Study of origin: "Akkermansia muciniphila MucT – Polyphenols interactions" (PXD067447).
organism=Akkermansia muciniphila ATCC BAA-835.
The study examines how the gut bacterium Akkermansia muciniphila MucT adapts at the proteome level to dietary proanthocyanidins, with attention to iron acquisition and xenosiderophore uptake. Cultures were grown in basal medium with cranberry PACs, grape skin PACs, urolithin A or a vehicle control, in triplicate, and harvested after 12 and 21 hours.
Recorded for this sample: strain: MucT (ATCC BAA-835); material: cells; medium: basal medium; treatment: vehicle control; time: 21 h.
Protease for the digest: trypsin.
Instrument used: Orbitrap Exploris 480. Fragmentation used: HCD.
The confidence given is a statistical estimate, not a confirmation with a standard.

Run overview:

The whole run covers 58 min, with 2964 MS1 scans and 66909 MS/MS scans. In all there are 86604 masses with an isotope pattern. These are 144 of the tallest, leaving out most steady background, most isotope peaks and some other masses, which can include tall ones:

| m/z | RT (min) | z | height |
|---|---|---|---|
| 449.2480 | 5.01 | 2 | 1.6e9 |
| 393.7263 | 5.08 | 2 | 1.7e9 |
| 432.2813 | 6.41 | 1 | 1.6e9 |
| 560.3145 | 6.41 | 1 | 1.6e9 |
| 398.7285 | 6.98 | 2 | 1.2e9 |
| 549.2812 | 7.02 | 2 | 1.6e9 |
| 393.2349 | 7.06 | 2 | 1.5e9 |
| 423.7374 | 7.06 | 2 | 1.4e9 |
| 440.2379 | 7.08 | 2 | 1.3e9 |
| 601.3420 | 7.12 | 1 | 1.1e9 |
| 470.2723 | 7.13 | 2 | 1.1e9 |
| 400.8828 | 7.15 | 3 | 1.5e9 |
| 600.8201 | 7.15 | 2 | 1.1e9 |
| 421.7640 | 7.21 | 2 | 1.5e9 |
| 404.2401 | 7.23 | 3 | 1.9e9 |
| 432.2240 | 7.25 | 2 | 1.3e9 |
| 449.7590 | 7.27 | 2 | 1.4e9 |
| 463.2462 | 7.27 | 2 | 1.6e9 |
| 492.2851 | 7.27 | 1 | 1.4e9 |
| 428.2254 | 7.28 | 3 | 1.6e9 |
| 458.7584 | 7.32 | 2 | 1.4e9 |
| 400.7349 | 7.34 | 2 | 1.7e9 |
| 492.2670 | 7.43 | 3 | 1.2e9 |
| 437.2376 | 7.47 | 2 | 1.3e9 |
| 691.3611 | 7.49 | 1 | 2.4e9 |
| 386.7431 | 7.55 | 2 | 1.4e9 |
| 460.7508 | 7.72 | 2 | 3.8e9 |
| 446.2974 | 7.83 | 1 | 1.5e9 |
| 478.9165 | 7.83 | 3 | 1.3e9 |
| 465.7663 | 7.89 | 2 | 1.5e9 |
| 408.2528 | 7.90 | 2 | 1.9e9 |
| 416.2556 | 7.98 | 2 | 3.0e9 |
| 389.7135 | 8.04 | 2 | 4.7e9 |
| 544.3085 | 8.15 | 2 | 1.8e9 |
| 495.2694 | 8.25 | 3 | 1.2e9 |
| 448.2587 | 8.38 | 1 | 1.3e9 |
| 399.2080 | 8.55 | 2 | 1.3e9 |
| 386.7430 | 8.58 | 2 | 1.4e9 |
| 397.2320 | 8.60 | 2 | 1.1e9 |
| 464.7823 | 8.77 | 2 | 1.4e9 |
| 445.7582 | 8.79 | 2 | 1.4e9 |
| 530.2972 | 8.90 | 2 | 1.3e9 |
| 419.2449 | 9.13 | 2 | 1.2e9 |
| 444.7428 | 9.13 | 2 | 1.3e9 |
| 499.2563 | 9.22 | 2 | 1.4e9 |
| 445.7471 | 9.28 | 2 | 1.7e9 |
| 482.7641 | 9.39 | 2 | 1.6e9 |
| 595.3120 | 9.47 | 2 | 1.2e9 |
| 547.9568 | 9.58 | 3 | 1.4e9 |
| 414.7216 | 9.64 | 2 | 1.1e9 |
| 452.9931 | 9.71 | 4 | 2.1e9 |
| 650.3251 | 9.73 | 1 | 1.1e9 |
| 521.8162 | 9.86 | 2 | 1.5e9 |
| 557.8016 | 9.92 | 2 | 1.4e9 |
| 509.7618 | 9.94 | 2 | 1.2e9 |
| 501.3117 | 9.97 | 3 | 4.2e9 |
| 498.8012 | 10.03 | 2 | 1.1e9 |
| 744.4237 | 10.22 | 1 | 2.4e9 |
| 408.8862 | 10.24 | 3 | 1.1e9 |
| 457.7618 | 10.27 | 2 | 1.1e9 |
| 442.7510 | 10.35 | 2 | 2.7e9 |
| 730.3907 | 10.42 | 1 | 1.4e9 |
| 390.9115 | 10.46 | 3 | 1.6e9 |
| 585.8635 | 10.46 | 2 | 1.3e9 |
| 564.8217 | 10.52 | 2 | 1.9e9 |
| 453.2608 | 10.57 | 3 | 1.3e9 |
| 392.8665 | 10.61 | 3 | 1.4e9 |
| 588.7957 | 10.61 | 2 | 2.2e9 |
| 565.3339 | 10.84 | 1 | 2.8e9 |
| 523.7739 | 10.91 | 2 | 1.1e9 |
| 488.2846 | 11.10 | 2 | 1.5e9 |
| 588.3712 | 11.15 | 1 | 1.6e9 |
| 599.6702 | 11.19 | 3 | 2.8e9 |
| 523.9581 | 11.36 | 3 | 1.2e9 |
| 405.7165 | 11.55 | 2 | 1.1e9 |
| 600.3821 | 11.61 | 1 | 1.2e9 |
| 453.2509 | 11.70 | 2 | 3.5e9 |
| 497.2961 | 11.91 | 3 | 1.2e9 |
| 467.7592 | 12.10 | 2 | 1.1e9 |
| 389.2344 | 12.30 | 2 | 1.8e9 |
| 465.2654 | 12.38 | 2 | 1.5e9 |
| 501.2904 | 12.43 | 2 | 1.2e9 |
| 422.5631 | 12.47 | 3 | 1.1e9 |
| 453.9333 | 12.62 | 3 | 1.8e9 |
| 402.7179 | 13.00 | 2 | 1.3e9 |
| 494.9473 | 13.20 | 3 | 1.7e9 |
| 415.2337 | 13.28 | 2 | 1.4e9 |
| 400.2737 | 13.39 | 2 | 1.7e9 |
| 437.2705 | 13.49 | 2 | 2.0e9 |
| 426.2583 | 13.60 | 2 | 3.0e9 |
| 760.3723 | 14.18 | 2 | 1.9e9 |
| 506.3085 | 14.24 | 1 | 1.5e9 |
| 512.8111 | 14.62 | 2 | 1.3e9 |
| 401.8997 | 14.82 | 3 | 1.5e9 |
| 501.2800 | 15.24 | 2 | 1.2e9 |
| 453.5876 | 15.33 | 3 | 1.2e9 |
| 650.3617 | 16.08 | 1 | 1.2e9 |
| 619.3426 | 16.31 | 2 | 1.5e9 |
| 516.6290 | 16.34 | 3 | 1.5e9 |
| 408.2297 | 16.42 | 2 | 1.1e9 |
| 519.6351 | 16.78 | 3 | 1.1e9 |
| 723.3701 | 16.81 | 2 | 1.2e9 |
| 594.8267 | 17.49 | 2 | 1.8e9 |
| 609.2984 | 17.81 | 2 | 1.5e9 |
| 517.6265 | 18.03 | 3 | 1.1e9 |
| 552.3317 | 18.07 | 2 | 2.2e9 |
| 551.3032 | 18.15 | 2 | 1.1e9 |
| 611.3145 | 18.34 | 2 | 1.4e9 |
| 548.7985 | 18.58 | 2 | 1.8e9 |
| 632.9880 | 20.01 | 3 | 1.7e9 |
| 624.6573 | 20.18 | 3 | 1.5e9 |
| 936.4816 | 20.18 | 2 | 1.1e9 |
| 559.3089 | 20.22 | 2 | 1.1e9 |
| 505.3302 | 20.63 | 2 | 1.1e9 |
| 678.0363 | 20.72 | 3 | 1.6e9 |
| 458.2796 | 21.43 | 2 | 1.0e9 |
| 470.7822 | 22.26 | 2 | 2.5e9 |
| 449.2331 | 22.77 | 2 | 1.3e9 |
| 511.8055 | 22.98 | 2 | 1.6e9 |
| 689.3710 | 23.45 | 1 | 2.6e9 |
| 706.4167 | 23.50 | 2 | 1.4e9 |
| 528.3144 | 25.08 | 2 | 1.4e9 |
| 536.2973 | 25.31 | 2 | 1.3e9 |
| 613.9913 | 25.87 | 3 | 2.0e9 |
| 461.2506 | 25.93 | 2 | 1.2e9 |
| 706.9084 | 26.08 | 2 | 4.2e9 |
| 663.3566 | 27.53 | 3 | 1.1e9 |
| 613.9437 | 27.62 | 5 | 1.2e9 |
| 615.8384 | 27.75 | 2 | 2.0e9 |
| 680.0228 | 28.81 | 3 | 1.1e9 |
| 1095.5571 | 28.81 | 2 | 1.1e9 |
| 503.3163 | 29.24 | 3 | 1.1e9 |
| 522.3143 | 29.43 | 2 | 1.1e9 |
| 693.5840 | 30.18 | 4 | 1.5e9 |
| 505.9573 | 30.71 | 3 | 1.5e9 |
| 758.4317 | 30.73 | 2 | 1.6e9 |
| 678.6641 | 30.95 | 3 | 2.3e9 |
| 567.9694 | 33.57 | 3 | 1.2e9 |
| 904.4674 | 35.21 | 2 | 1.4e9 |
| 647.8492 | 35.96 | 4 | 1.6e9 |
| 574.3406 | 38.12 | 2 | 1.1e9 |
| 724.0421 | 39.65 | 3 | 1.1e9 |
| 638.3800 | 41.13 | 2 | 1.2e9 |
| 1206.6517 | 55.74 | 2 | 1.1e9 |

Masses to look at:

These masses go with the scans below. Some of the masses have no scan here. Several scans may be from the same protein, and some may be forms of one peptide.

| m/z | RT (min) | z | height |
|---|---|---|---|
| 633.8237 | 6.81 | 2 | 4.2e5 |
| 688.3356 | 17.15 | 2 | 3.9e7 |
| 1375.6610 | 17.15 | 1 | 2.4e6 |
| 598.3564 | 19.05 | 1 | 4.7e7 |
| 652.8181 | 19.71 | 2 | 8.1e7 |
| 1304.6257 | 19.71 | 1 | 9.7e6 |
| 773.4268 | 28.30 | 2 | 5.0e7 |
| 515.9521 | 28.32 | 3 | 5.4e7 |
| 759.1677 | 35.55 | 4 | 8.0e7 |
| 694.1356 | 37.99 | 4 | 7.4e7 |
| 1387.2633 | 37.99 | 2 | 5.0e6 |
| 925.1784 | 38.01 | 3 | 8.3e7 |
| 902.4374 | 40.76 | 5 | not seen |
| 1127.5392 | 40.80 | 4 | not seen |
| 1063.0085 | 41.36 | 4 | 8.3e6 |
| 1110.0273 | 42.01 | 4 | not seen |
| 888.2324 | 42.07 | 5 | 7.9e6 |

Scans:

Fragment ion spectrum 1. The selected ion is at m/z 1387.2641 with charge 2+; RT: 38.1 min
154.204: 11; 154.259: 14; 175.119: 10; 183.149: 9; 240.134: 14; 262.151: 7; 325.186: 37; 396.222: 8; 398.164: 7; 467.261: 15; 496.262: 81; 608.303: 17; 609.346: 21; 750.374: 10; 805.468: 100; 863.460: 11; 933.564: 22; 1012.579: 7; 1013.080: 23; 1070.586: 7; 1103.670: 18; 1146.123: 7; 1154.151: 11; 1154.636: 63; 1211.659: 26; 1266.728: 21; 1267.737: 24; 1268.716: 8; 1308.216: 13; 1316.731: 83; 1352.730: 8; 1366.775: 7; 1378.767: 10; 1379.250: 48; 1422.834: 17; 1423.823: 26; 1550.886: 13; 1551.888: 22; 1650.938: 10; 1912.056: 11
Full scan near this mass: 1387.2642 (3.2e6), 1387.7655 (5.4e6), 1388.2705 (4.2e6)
ID: AAPINPADINFVQGVYGLKPVLPHSR
Est. probability: 0.99
Competing matches: none
Protein: enoyl-[acyl-carrier-protein] reductase (Amuc_1190, B2URD0)
What each peak is: 175.12 is y1, 262.15 is y2, 496.26 is y4, 609.35 is y5, 805.47 is y7, 933.56 is y8, 1103.67 is y10, 1266.73 is y11, 1422.83 is y13, 1550.89 is y14, 1012.58 is y18^2, 240.13 is b3, 467.26 is b5, 750.37 is b8, 863.46 is b9, 325.19 is internal-PIN, 396.22 is internal-APIN, 398.16 is internal-NPAD, 608.30 is internal-PINPAD, 1267.74 is y11 isotope, 1551.89 is y14 isotope

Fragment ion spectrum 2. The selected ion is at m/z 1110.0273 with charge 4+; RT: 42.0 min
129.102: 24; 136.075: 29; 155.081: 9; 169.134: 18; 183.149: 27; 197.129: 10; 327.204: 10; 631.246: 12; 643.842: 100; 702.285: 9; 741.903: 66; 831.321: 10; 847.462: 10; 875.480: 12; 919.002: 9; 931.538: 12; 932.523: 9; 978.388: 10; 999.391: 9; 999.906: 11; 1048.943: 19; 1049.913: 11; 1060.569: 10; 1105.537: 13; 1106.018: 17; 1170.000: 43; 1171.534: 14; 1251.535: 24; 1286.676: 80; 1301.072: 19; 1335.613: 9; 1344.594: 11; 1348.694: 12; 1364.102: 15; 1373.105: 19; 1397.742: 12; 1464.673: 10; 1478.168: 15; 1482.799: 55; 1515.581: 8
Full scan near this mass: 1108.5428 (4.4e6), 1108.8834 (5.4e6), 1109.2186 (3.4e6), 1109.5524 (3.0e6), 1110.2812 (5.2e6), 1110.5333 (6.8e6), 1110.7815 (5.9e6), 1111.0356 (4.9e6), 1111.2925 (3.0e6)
ID: SENHYAEFSECSMKPQEVLEYVSGPIPVPEEGEVLVRMK
Est. probability: 0.90
Competing matches: none
Protein: enoyl-[acyl-carrier-protein] reductase (Amuc_1190, B2URD0)
What each peak is: 931.54 is y8, 1060.57 is y9, 1286.68 is y11, 643.84 is y11^2, 1482.80 is y13, 741.90 is y13^2, 875.48 is y16^2, 919.00 is y17^2, 1397.74 is y25^2, 631.25 is b5, 702.29 is b6, 831.32 is b7, 978.39 is b8, 999.39 is b17^2, 1048.94 is b18^2, 1170.00 is b20^2, 1251.54 is b21^2, 1301.07 is b22^2, 1344.59 is b23^2, 1373.11 is b24^2, 1478.17 is b26^2, 129.10 is y1-H2O, 1364.10 is b24-H2O^2, 1105.54 is precursor-H2O^4, 155.08 is internal-GP, 169.13 is internal-PV-CO, 197.13 is internal-PV, 136.08 is Imm-Y

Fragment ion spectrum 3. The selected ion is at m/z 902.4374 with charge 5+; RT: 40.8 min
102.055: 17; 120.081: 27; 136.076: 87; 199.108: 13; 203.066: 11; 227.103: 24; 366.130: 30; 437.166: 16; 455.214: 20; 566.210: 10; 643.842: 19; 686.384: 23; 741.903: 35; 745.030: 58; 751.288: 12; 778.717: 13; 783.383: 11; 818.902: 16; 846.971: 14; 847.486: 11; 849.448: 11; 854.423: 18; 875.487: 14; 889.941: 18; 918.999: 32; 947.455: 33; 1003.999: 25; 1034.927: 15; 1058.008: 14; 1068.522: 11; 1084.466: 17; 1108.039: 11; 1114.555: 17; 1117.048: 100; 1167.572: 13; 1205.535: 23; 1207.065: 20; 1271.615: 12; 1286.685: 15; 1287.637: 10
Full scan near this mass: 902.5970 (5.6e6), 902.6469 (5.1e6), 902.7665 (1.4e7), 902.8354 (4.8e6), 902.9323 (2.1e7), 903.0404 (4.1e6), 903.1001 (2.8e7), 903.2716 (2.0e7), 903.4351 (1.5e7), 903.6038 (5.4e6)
ID: SENHYAEFSEC[Propionamide]SMKPQEVLEYVSGPIPVPEEGEVLVRMK
Est. probability: 0.30
Competing matches: none
Protein: enoyl-[acyl-carrier-protein] reductase (Amuc_1190, B2URD0), if the peptide is right
What each peak is: 1286.69 is y11, 643.84 is y11^2, 741.90 is y13^2, 846.97 is y15^2, 875.49 is y16^2, 919.00 is y17^2, 1034.93 is b17^2, 1084.47 is b18^2, 1205.54 is b20^2, 455.21 is internal-VPEE, 102.06 is Imm-E, 120.08 is Imm-F, 136.08 is Imm-Y

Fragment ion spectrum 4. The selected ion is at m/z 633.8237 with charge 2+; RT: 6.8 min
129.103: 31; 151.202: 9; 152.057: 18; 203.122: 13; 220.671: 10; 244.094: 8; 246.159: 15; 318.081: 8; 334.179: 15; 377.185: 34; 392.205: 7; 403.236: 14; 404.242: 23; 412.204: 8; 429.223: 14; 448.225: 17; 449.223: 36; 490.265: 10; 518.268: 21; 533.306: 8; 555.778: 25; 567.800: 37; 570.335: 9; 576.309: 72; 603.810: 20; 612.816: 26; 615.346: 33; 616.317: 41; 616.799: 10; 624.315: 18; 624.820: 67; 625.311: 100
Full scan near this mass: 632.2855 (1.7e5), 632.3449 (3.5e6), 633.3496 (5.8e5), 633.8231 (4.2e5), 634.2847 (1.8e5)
ID: unidentified

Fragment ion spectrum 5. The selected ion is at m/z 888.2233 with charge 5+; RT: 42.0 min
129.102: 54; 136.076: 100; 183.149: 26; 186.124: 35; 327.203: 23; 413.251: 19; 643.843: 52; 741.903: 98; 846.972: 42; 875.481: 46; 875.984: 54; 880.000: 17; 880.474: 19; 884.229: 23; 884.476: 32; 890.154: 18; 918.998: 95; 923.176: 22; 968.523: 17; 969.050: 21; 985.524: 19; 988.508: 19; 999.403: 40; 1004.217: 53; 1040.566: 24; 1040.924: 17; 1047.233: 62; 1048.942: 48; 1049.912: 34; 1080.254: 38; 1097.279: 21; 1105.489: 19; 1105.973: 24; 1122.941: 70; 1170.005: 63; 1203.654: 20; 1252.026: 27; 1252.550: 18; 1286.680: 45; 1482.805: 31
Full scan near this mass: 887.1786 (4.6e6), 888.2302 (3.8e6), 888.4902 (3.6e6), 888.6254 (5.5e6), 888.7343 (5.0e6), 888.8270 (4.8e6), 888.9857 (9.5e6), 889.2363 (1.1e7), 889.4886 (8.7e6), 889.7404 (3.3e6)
The same neutral mass as scan 2, in a different charge state and at about the same time. Shared peaks include scan 2's b18^2, b20^2, y11, y11^2, y13, y13^2, y16^2 and y17^2.
ID: SENHYAEFSECSMKPQEVLEYVSGPIPVPEEGEVLVRMK
Est. probability: 0.90
Competing matches: none
Protein: enoyl-[acyl-carrier-protein] reductase (Amuc_1190, B2URD0)
What each peak is: 1286.68 is y11, 643.84 is y11^2, 1482.81 is y13, 741.90 is y13^2, 846.97 is y15^2, 875.48 is y16^2, 919.00 is y17^2, 968.52 is y18^2, 999.40 is b17^2, 1048.94 is b18^2, 1105.49 is b19^2, 1170.01 is b20^2, 129.10 is y1-H2O, 136.08 is Imm-Y, 875.98 is y16^2 isotope

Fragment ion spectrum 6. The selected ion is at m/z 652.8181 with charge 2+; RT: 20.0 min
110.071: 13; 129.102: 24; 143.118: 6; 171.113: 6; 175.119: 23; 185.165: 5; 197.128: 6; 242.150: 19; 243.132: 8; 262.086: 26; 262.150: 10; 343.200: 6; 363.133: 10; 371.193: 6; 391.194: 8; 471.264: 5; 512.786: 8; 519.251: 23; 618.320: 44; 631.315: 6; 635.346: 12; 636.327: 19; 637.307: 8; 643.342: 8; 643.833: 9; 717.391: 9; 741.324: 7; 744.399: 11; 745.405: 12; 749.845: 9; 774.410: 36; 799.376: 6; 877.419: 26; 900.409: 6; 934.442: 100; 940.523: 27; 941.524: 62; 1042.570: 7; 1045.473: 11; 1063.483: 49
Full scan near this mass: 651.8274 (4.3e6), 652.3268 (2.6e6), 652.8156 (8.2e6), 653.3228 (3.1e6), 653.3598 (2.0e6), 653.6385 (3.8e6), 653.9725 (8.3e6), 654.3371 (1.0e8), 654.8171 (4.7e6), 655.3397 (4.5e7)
ID: AGLEGCGVVQESR
Est. probability: 0.99
Competing matches: none
Protein: enoyl-[acyl-carrier-protein] reductase (Amuc_1190, B2URD0)
What each peak is: 175.12 is y1, 262.15 is y2, 391.19 is y3, 519.25 is y4, 618.32 is y5, 717.39 is y6, 774.41 is y7, 877.42 is y8, 934.44 is y9, 1063.48 is y10, 242.15 is b3, 371.19 is b4, 1045.47 is y10-H2O, 343.20 is a4, 143.12 is internal-GL-CO, 171.11 is internal-GL, 243.13 is internal-LE

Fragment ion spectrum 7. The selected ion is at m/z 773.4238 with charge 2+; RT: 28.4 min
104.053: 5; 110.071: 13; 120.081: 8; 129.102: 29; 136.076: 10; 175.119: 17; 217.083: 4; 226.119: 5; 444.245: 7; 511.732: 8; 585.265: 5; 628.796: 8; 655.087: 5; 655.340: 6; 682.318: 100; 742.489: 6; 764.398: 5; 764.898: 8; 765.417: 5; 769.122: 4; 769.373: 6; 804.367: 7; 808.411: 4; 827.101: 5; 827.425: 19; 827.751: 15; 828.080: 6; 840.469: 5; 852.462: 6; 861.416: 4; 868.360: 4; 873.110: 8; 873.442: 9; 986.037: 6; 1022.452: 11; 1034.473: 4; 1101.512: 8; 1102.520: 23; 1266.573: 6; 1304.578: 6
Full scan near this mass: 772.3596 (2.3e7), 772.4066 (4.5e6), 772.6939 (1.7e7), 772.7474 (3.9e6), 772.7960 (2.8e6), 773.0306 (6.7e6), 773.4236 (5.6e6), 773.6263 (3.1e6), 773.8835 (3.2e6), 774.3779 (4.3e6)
ID: AAGFREGDEVILLR
Est. probability: 0.60
Competing matches: none
Protein: enoyl-[acyl-carrier-protein] reductase (Amuc_1190, B2URD0), if the peptide is right
What each peak is: 175.12 is y1, 742.49 is y6, 804.37 is b8, 840.47 is y7-NH3, 764.90 is precursor-NH3^2, 120.08 is Imm-F

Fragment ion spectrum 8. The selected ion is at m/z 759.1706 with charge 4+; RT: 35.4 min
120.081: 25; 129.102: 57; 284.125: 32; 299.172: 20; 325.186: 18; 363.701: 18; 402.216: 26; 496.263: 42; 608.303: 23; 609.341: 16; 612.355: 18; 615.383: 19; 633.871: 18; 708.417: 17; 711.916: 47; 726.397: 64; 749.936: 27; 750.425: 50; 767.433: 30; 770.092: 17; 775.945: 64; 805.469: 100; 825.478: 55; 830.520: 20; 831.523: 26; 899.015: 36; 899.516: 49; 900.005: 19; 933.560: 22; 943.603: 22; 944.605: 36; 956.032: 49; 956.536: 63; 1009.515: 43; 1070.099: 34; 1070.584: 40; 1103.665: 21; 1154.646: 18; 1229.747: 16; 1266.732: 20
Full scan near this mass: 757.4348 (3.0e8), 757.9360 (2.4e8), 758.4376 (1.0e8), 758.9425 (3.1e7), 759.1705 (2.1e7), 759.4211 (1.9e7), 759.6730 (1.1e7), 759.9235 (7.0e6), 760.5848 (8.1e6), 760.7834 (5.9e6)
ID: MKAAPINPADINFVQGVYGLKPVLPHSR selected as M+1
Est. probability: 0.95
Competing matches: none
Protein: enoyl-[acyl-carrier-protein] reductase (Amuc_1190, B2URD0)
What each peak is: 496.26 is y4, 609.34 is y5, 708.42 is y6, 805.47 is y7, 933.56 is y8, 1103.67 is y10, 1266.73 is y11, 633.87 is y11^2, 711.92 is y13^2, 775.95 is y14^2, 825.48 is y15^2, 899.02 is y16^2, 956.03 is y17^2, 1070.10 is y19^2, 402.22 is b4, 612.36 is b6, 726.40 is b7, 363.70 is b7^2, 1009.52 is b10, 767.43 is y14-NH3^2, 284.13 is internal-PAD, 325.19 is internal-PIN, 608.30 is internal-PINPAD, 120.08 is Imm-F, 899.52 is y16^2 isotope, 956.54 is y17^2 isotope

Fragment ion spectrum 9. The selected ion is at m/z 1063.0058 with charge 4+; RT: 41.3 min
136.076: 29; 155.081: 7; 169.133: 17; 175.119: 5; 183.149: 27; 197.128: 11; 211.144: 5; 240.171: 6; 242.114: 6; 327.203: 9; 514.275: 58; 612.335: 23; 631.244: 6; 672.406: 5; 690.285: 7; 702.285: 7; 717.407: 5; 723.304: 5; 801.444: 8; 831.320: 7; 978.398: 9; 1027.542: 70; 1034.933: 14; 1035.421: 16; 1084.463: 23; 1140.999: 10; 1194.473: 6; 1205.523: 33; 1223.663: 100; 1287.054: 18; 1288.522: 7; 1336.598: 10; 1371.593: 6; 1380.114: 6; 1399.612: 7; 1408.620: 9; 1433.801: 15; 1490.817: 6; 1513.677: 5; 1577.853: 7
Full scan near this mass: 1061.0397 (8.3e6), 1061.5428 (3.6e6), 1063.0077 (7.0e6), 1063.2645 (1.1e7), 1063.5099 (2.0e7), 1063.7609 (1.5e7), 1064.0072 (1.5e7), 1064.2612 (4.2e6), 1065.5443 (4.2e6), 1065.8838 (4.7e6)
Against scan 2, the neutral mass is about 188.09 Da lighter. Recurring here: scan 2's b5, b6, b7 and b8.
ID: SENHYAEFSEC[Propionamide]SMKPQEVLEYVSGPIPVPEEGEVLVR
Est. probability: 0.65
Competing matches: none
Protein: enoyl-[acyl-carrier-protein] reductase (Amuc_1190, B2URD0), if the peptide is right
What each peak is: 175.12 is y1, 672.41 is y6, 801.44 is y7, 1027.54 is y9, 514.28 is y9^2, 1223.66 is y11, 612.34 is y11^2, 1433.80 is y13, 717.41 is y13^2, 1490.82 is y14, 1577.85 is y15, 631.24 is b5, 702.29 is b6, 831.32 is b7, 978.40 is b8, 1194.47 is b10, 1034.93 is b17^2, 690.29 is b17^3, 1084.46 is b18^2, 723.30 is b18^3, 1141.00 is b19^2, 1205.52 is b20^2, 1287.05 is b21^2, 1336.60 is b22^2, 1380.11 is b23^2, 1408.62 is b24^2, 1513.68 is b26^2, 1371.59 is b23-NH3^2, 1399.61 is b24-H2O^2, 155.08 is internal-GP, 169.13 is internal-PV-CO, 183.15 is internal-PI-CO, 197.13 is internal-PV, 211.14 is internal-PI, 242.11 is internal-SGP, 136.08 is Imm-Y

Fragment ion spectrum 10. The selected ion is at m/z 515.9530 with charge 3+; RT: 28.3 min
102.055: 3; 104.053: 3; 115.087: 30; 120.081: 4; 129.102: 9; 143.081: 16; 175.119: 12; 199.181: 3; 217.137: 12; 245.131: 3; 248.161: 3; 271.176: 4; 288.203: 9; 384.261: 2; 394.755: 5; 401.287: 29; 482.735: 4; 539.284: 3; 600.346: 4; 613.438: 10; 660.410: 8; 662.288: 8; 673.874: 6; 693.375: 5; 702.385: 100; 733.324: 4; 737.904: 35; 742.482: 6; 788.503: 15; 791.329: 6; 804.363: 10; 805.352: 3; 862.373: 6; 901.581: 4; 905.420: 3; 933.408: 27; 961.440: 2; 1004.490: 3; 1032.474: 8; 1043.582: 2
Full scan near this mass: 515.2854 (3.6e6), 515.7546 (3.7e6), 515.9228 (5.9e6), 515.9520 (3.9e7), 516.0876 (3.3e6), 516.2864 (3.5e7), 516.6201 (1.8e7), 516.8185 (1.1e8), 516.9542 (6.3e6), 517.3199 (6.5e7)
ID: AAGFREGDEVILLR
Est. probability: 0.99
Competing matches: none
Protein: enoyl-[acyl-carrier-protein] reductase (Amuc_1190, B2URD0)
What each peak is: 175.12 is y1, 288.20 is y2, 401.29 is y3, 613.44 is y5, 742.48 is y6, 1043.58 is y9, 600.35 is y10^2, 673.87 is y11^2, 702.39 is y12^2, 737.90 is y13^2, 143.08 is b2, 804.36 is b8, 933.41 is b9, 1032.47 is b10, 271.18 is y2-NH3, 384.26 is y3-NH3, 693.38 is y12-H2O^2, 115.09 is a2, 102.06 is Imm-E, 120.08 is Imm-F

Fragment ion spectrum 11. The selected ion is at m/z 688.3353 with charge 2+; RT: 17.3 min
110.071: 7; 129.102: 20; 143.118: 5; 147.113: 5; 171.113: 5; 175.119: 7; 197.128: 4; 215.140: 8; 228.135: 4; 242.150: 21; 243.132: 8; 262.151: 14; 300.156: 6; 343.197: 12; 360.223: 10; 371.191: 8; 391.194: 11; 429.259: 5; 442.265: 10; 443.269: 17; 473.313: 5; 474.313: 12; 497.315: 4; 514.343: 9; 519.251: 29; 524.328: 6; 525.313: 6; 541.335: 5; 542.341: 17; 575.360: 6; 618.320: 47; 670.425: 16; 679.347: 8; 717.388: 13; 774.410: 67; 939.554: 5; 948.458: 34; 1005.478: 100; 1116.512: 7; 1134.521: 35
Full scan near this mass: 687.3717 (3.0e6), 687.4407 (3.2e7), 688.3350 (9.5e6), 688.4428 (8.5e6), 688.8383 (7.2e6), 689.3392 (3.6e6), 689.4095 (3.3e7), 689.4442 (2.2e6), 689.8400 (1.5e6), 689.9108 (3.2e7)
Against scan 6, this peptide measures about 71.03 Da heavier. The peaks in common include scan 6's b4, y1, y2, y3, y4, y5, y6 and y7. Moved by the same mass: that scan's y8 to 948.46, y9 to 1005.48, y10 to 1134.52.
ID: AGLEGC[Propionamide]GVVQESR
Est. probability: 0.90
Competing matches: none
Protein: enoyl-[acyl-carrier-protein] reductase (Amuc_1190, B2URD0)
What each peak is: 175.12 is y1, 262.15 is y2, 391.19 is y3, 519.25 is y4, 618.32 is y5, 717.39 is y6, 774.41 is y7, 948.46 is y8, 1005.48 is y9, 1134.52 is y10, 242.15 is b3, 371.19 is b4, 1116.51 is y10-H2O, 343.20 is a4, 143.12 is internal-GL-CO, 171.11 is internal-GL, 215.14 is internal-LE-CO, 228.14 is internal-VQ, 243.13 is internal-LE, 300.16 is internal-GLE

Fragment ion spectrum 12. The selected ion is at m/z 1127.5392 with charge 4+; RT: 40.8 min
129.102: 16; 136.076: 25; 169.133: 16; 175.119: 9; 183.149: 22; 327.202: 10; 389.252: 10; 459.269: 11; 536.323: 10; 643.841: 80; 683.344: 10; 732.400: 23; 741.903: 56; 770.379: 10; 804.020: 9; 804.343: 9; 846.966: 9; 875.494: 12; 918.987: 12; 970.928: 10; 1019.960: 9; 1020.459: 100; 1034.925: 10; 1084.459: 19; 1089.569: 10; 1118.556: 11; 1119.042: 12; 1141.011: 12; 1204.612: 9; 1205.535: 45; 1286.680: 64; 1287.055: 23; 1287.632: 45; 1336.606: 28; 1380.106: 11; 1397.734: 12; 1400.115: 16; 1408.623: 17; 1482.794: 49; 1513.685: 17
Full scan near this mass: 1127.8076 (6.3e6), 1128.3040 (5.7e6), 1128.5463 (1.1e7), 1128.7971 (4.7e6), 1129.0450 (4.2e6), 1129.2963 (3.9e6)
ID: [Acetyl]-SENHYAEFSECSMRPQEVLEYVSGPIPVPEEGEVLVRMK
Est. probability: 0.60
Competing matches: none
Protein: a variant or close relative of enoyl-[acyl-carrier-protein] reductase (Amuc_1190, B2URD0), if the peptide is right
What each peak is: 1286.68 is y11, 643.84 is y11^2, 1482.79 is y13, 741.90 is y13^2, 846.97 is y15^2, 875.49 is y16^2, 918.99 is y17^2, 1397.73 is y25^2, 129.10 is y1-H2O, 136.08 is Imm-Y

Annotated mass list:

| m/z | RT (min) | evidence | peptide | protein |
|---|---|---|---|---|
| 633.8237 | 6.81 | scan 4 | not assigned | - |
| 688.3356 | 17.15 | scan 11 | AGLEGC[Propionamide]GVVQESR | enoyl-[acyl-carrier-protein] reductase (B2URD0) |
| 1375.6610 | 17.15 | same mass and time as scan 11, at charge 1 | AGLEGC[Propionamide]GVVQESR | enoyl-[acyl-carrier-protein] reductase (B2URD0) |
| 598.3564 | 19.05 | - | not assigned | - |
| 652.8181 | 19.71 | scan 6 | AGLEGCGVVQESR | enoyl-[acyl-carrier-protein] reductase (B2URD0) |
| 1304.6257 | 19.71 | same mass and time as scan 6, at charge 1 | AGLEGCGVVQESR | enoyl-[acyl-carrier-protein] reductase (B2URD0) |
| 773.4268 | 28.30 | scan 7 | AAGFREGDEVILLR (uncertain) | enoyl-[acyl-carrier-protein] reductase (B2URD0), if the peptide is right |
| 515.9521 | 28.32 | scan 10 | AAGFREGDEVILLR | enoyl-[acyl-carrier-protein] reductase (B2URD0) |
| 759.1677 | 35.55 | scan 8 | MKAAPINPADINFVQGVYGLKPVLPHSR selected as M+1 | enoyl-[acyl-carrier-protein] reductase (B2URD0) |
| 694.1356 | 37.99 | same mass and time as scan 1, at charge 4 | AAPINPADINFVQGVYGLKPVLPHSR | enoyl-[acyl-carrier-protein] reductase (B2URD0) |
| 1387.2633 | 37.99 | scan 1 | AAPINPADINFVQGVYGLKPVLPHSR | enoyl-[acyl-carrier-protein] reductase (B2URD0) |
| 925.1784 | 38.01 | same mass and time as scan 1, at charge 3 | AAPINPADINFVQGVYGLKPVLPHSR | enoyl-[acyl-carrier-protein] reductase (B2URD0) |
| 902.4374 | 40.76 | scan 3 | SENHYAEFSEC[Propionamide]SMKPQEVLEYVSGPIPVPEEGEVLVRMK (only a guess) | enoyl-[acyl-carrier-protein] reductase (B2URD0), if the peptide is right |
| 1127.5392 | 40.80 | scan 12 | [Acetyl]-SENHYAEFSECSMRPQEVLEYVSGPIPVPEEGEVLVRMK (uncertain) | a variant or close relative of enoyl-[acyl-carrier-protein] reductase (B2URD0), if the peptide is right |
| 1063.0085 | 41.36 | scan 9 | SENHYAEFSEC[Propionamide]SMKPQEVLEYVSGPIPVPEEGEVLVR (uncertain) | enoyl-[acyl-carrier-protein] reductase (B2URD0), if the peptide is right |
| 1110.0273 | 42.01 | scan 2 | SENHYAEFSECSMKPQEVLEYVSGPIPVPEEGEVLVRMK | enoyl-[acyl-carrier-protein] reductase (B2URD0) |
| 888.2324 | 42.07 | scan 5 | SENHYAEFSECSMKPQEVLEYVSGPIPVPEEGEVLVRMK | enoyl-[acyl-carrier-protein] reductase (B2URD0) |

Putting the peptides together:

- Scans 1, 2, 5, 6, 8, 10 and 11: 5 peptides of enoyl-[acyl-carrier-protein] reductase (Amuc_1190, B2URD0). These scans cover residues 2-93 of its 333 residues. Scans 3, 7, 9 and 12 may belong here too.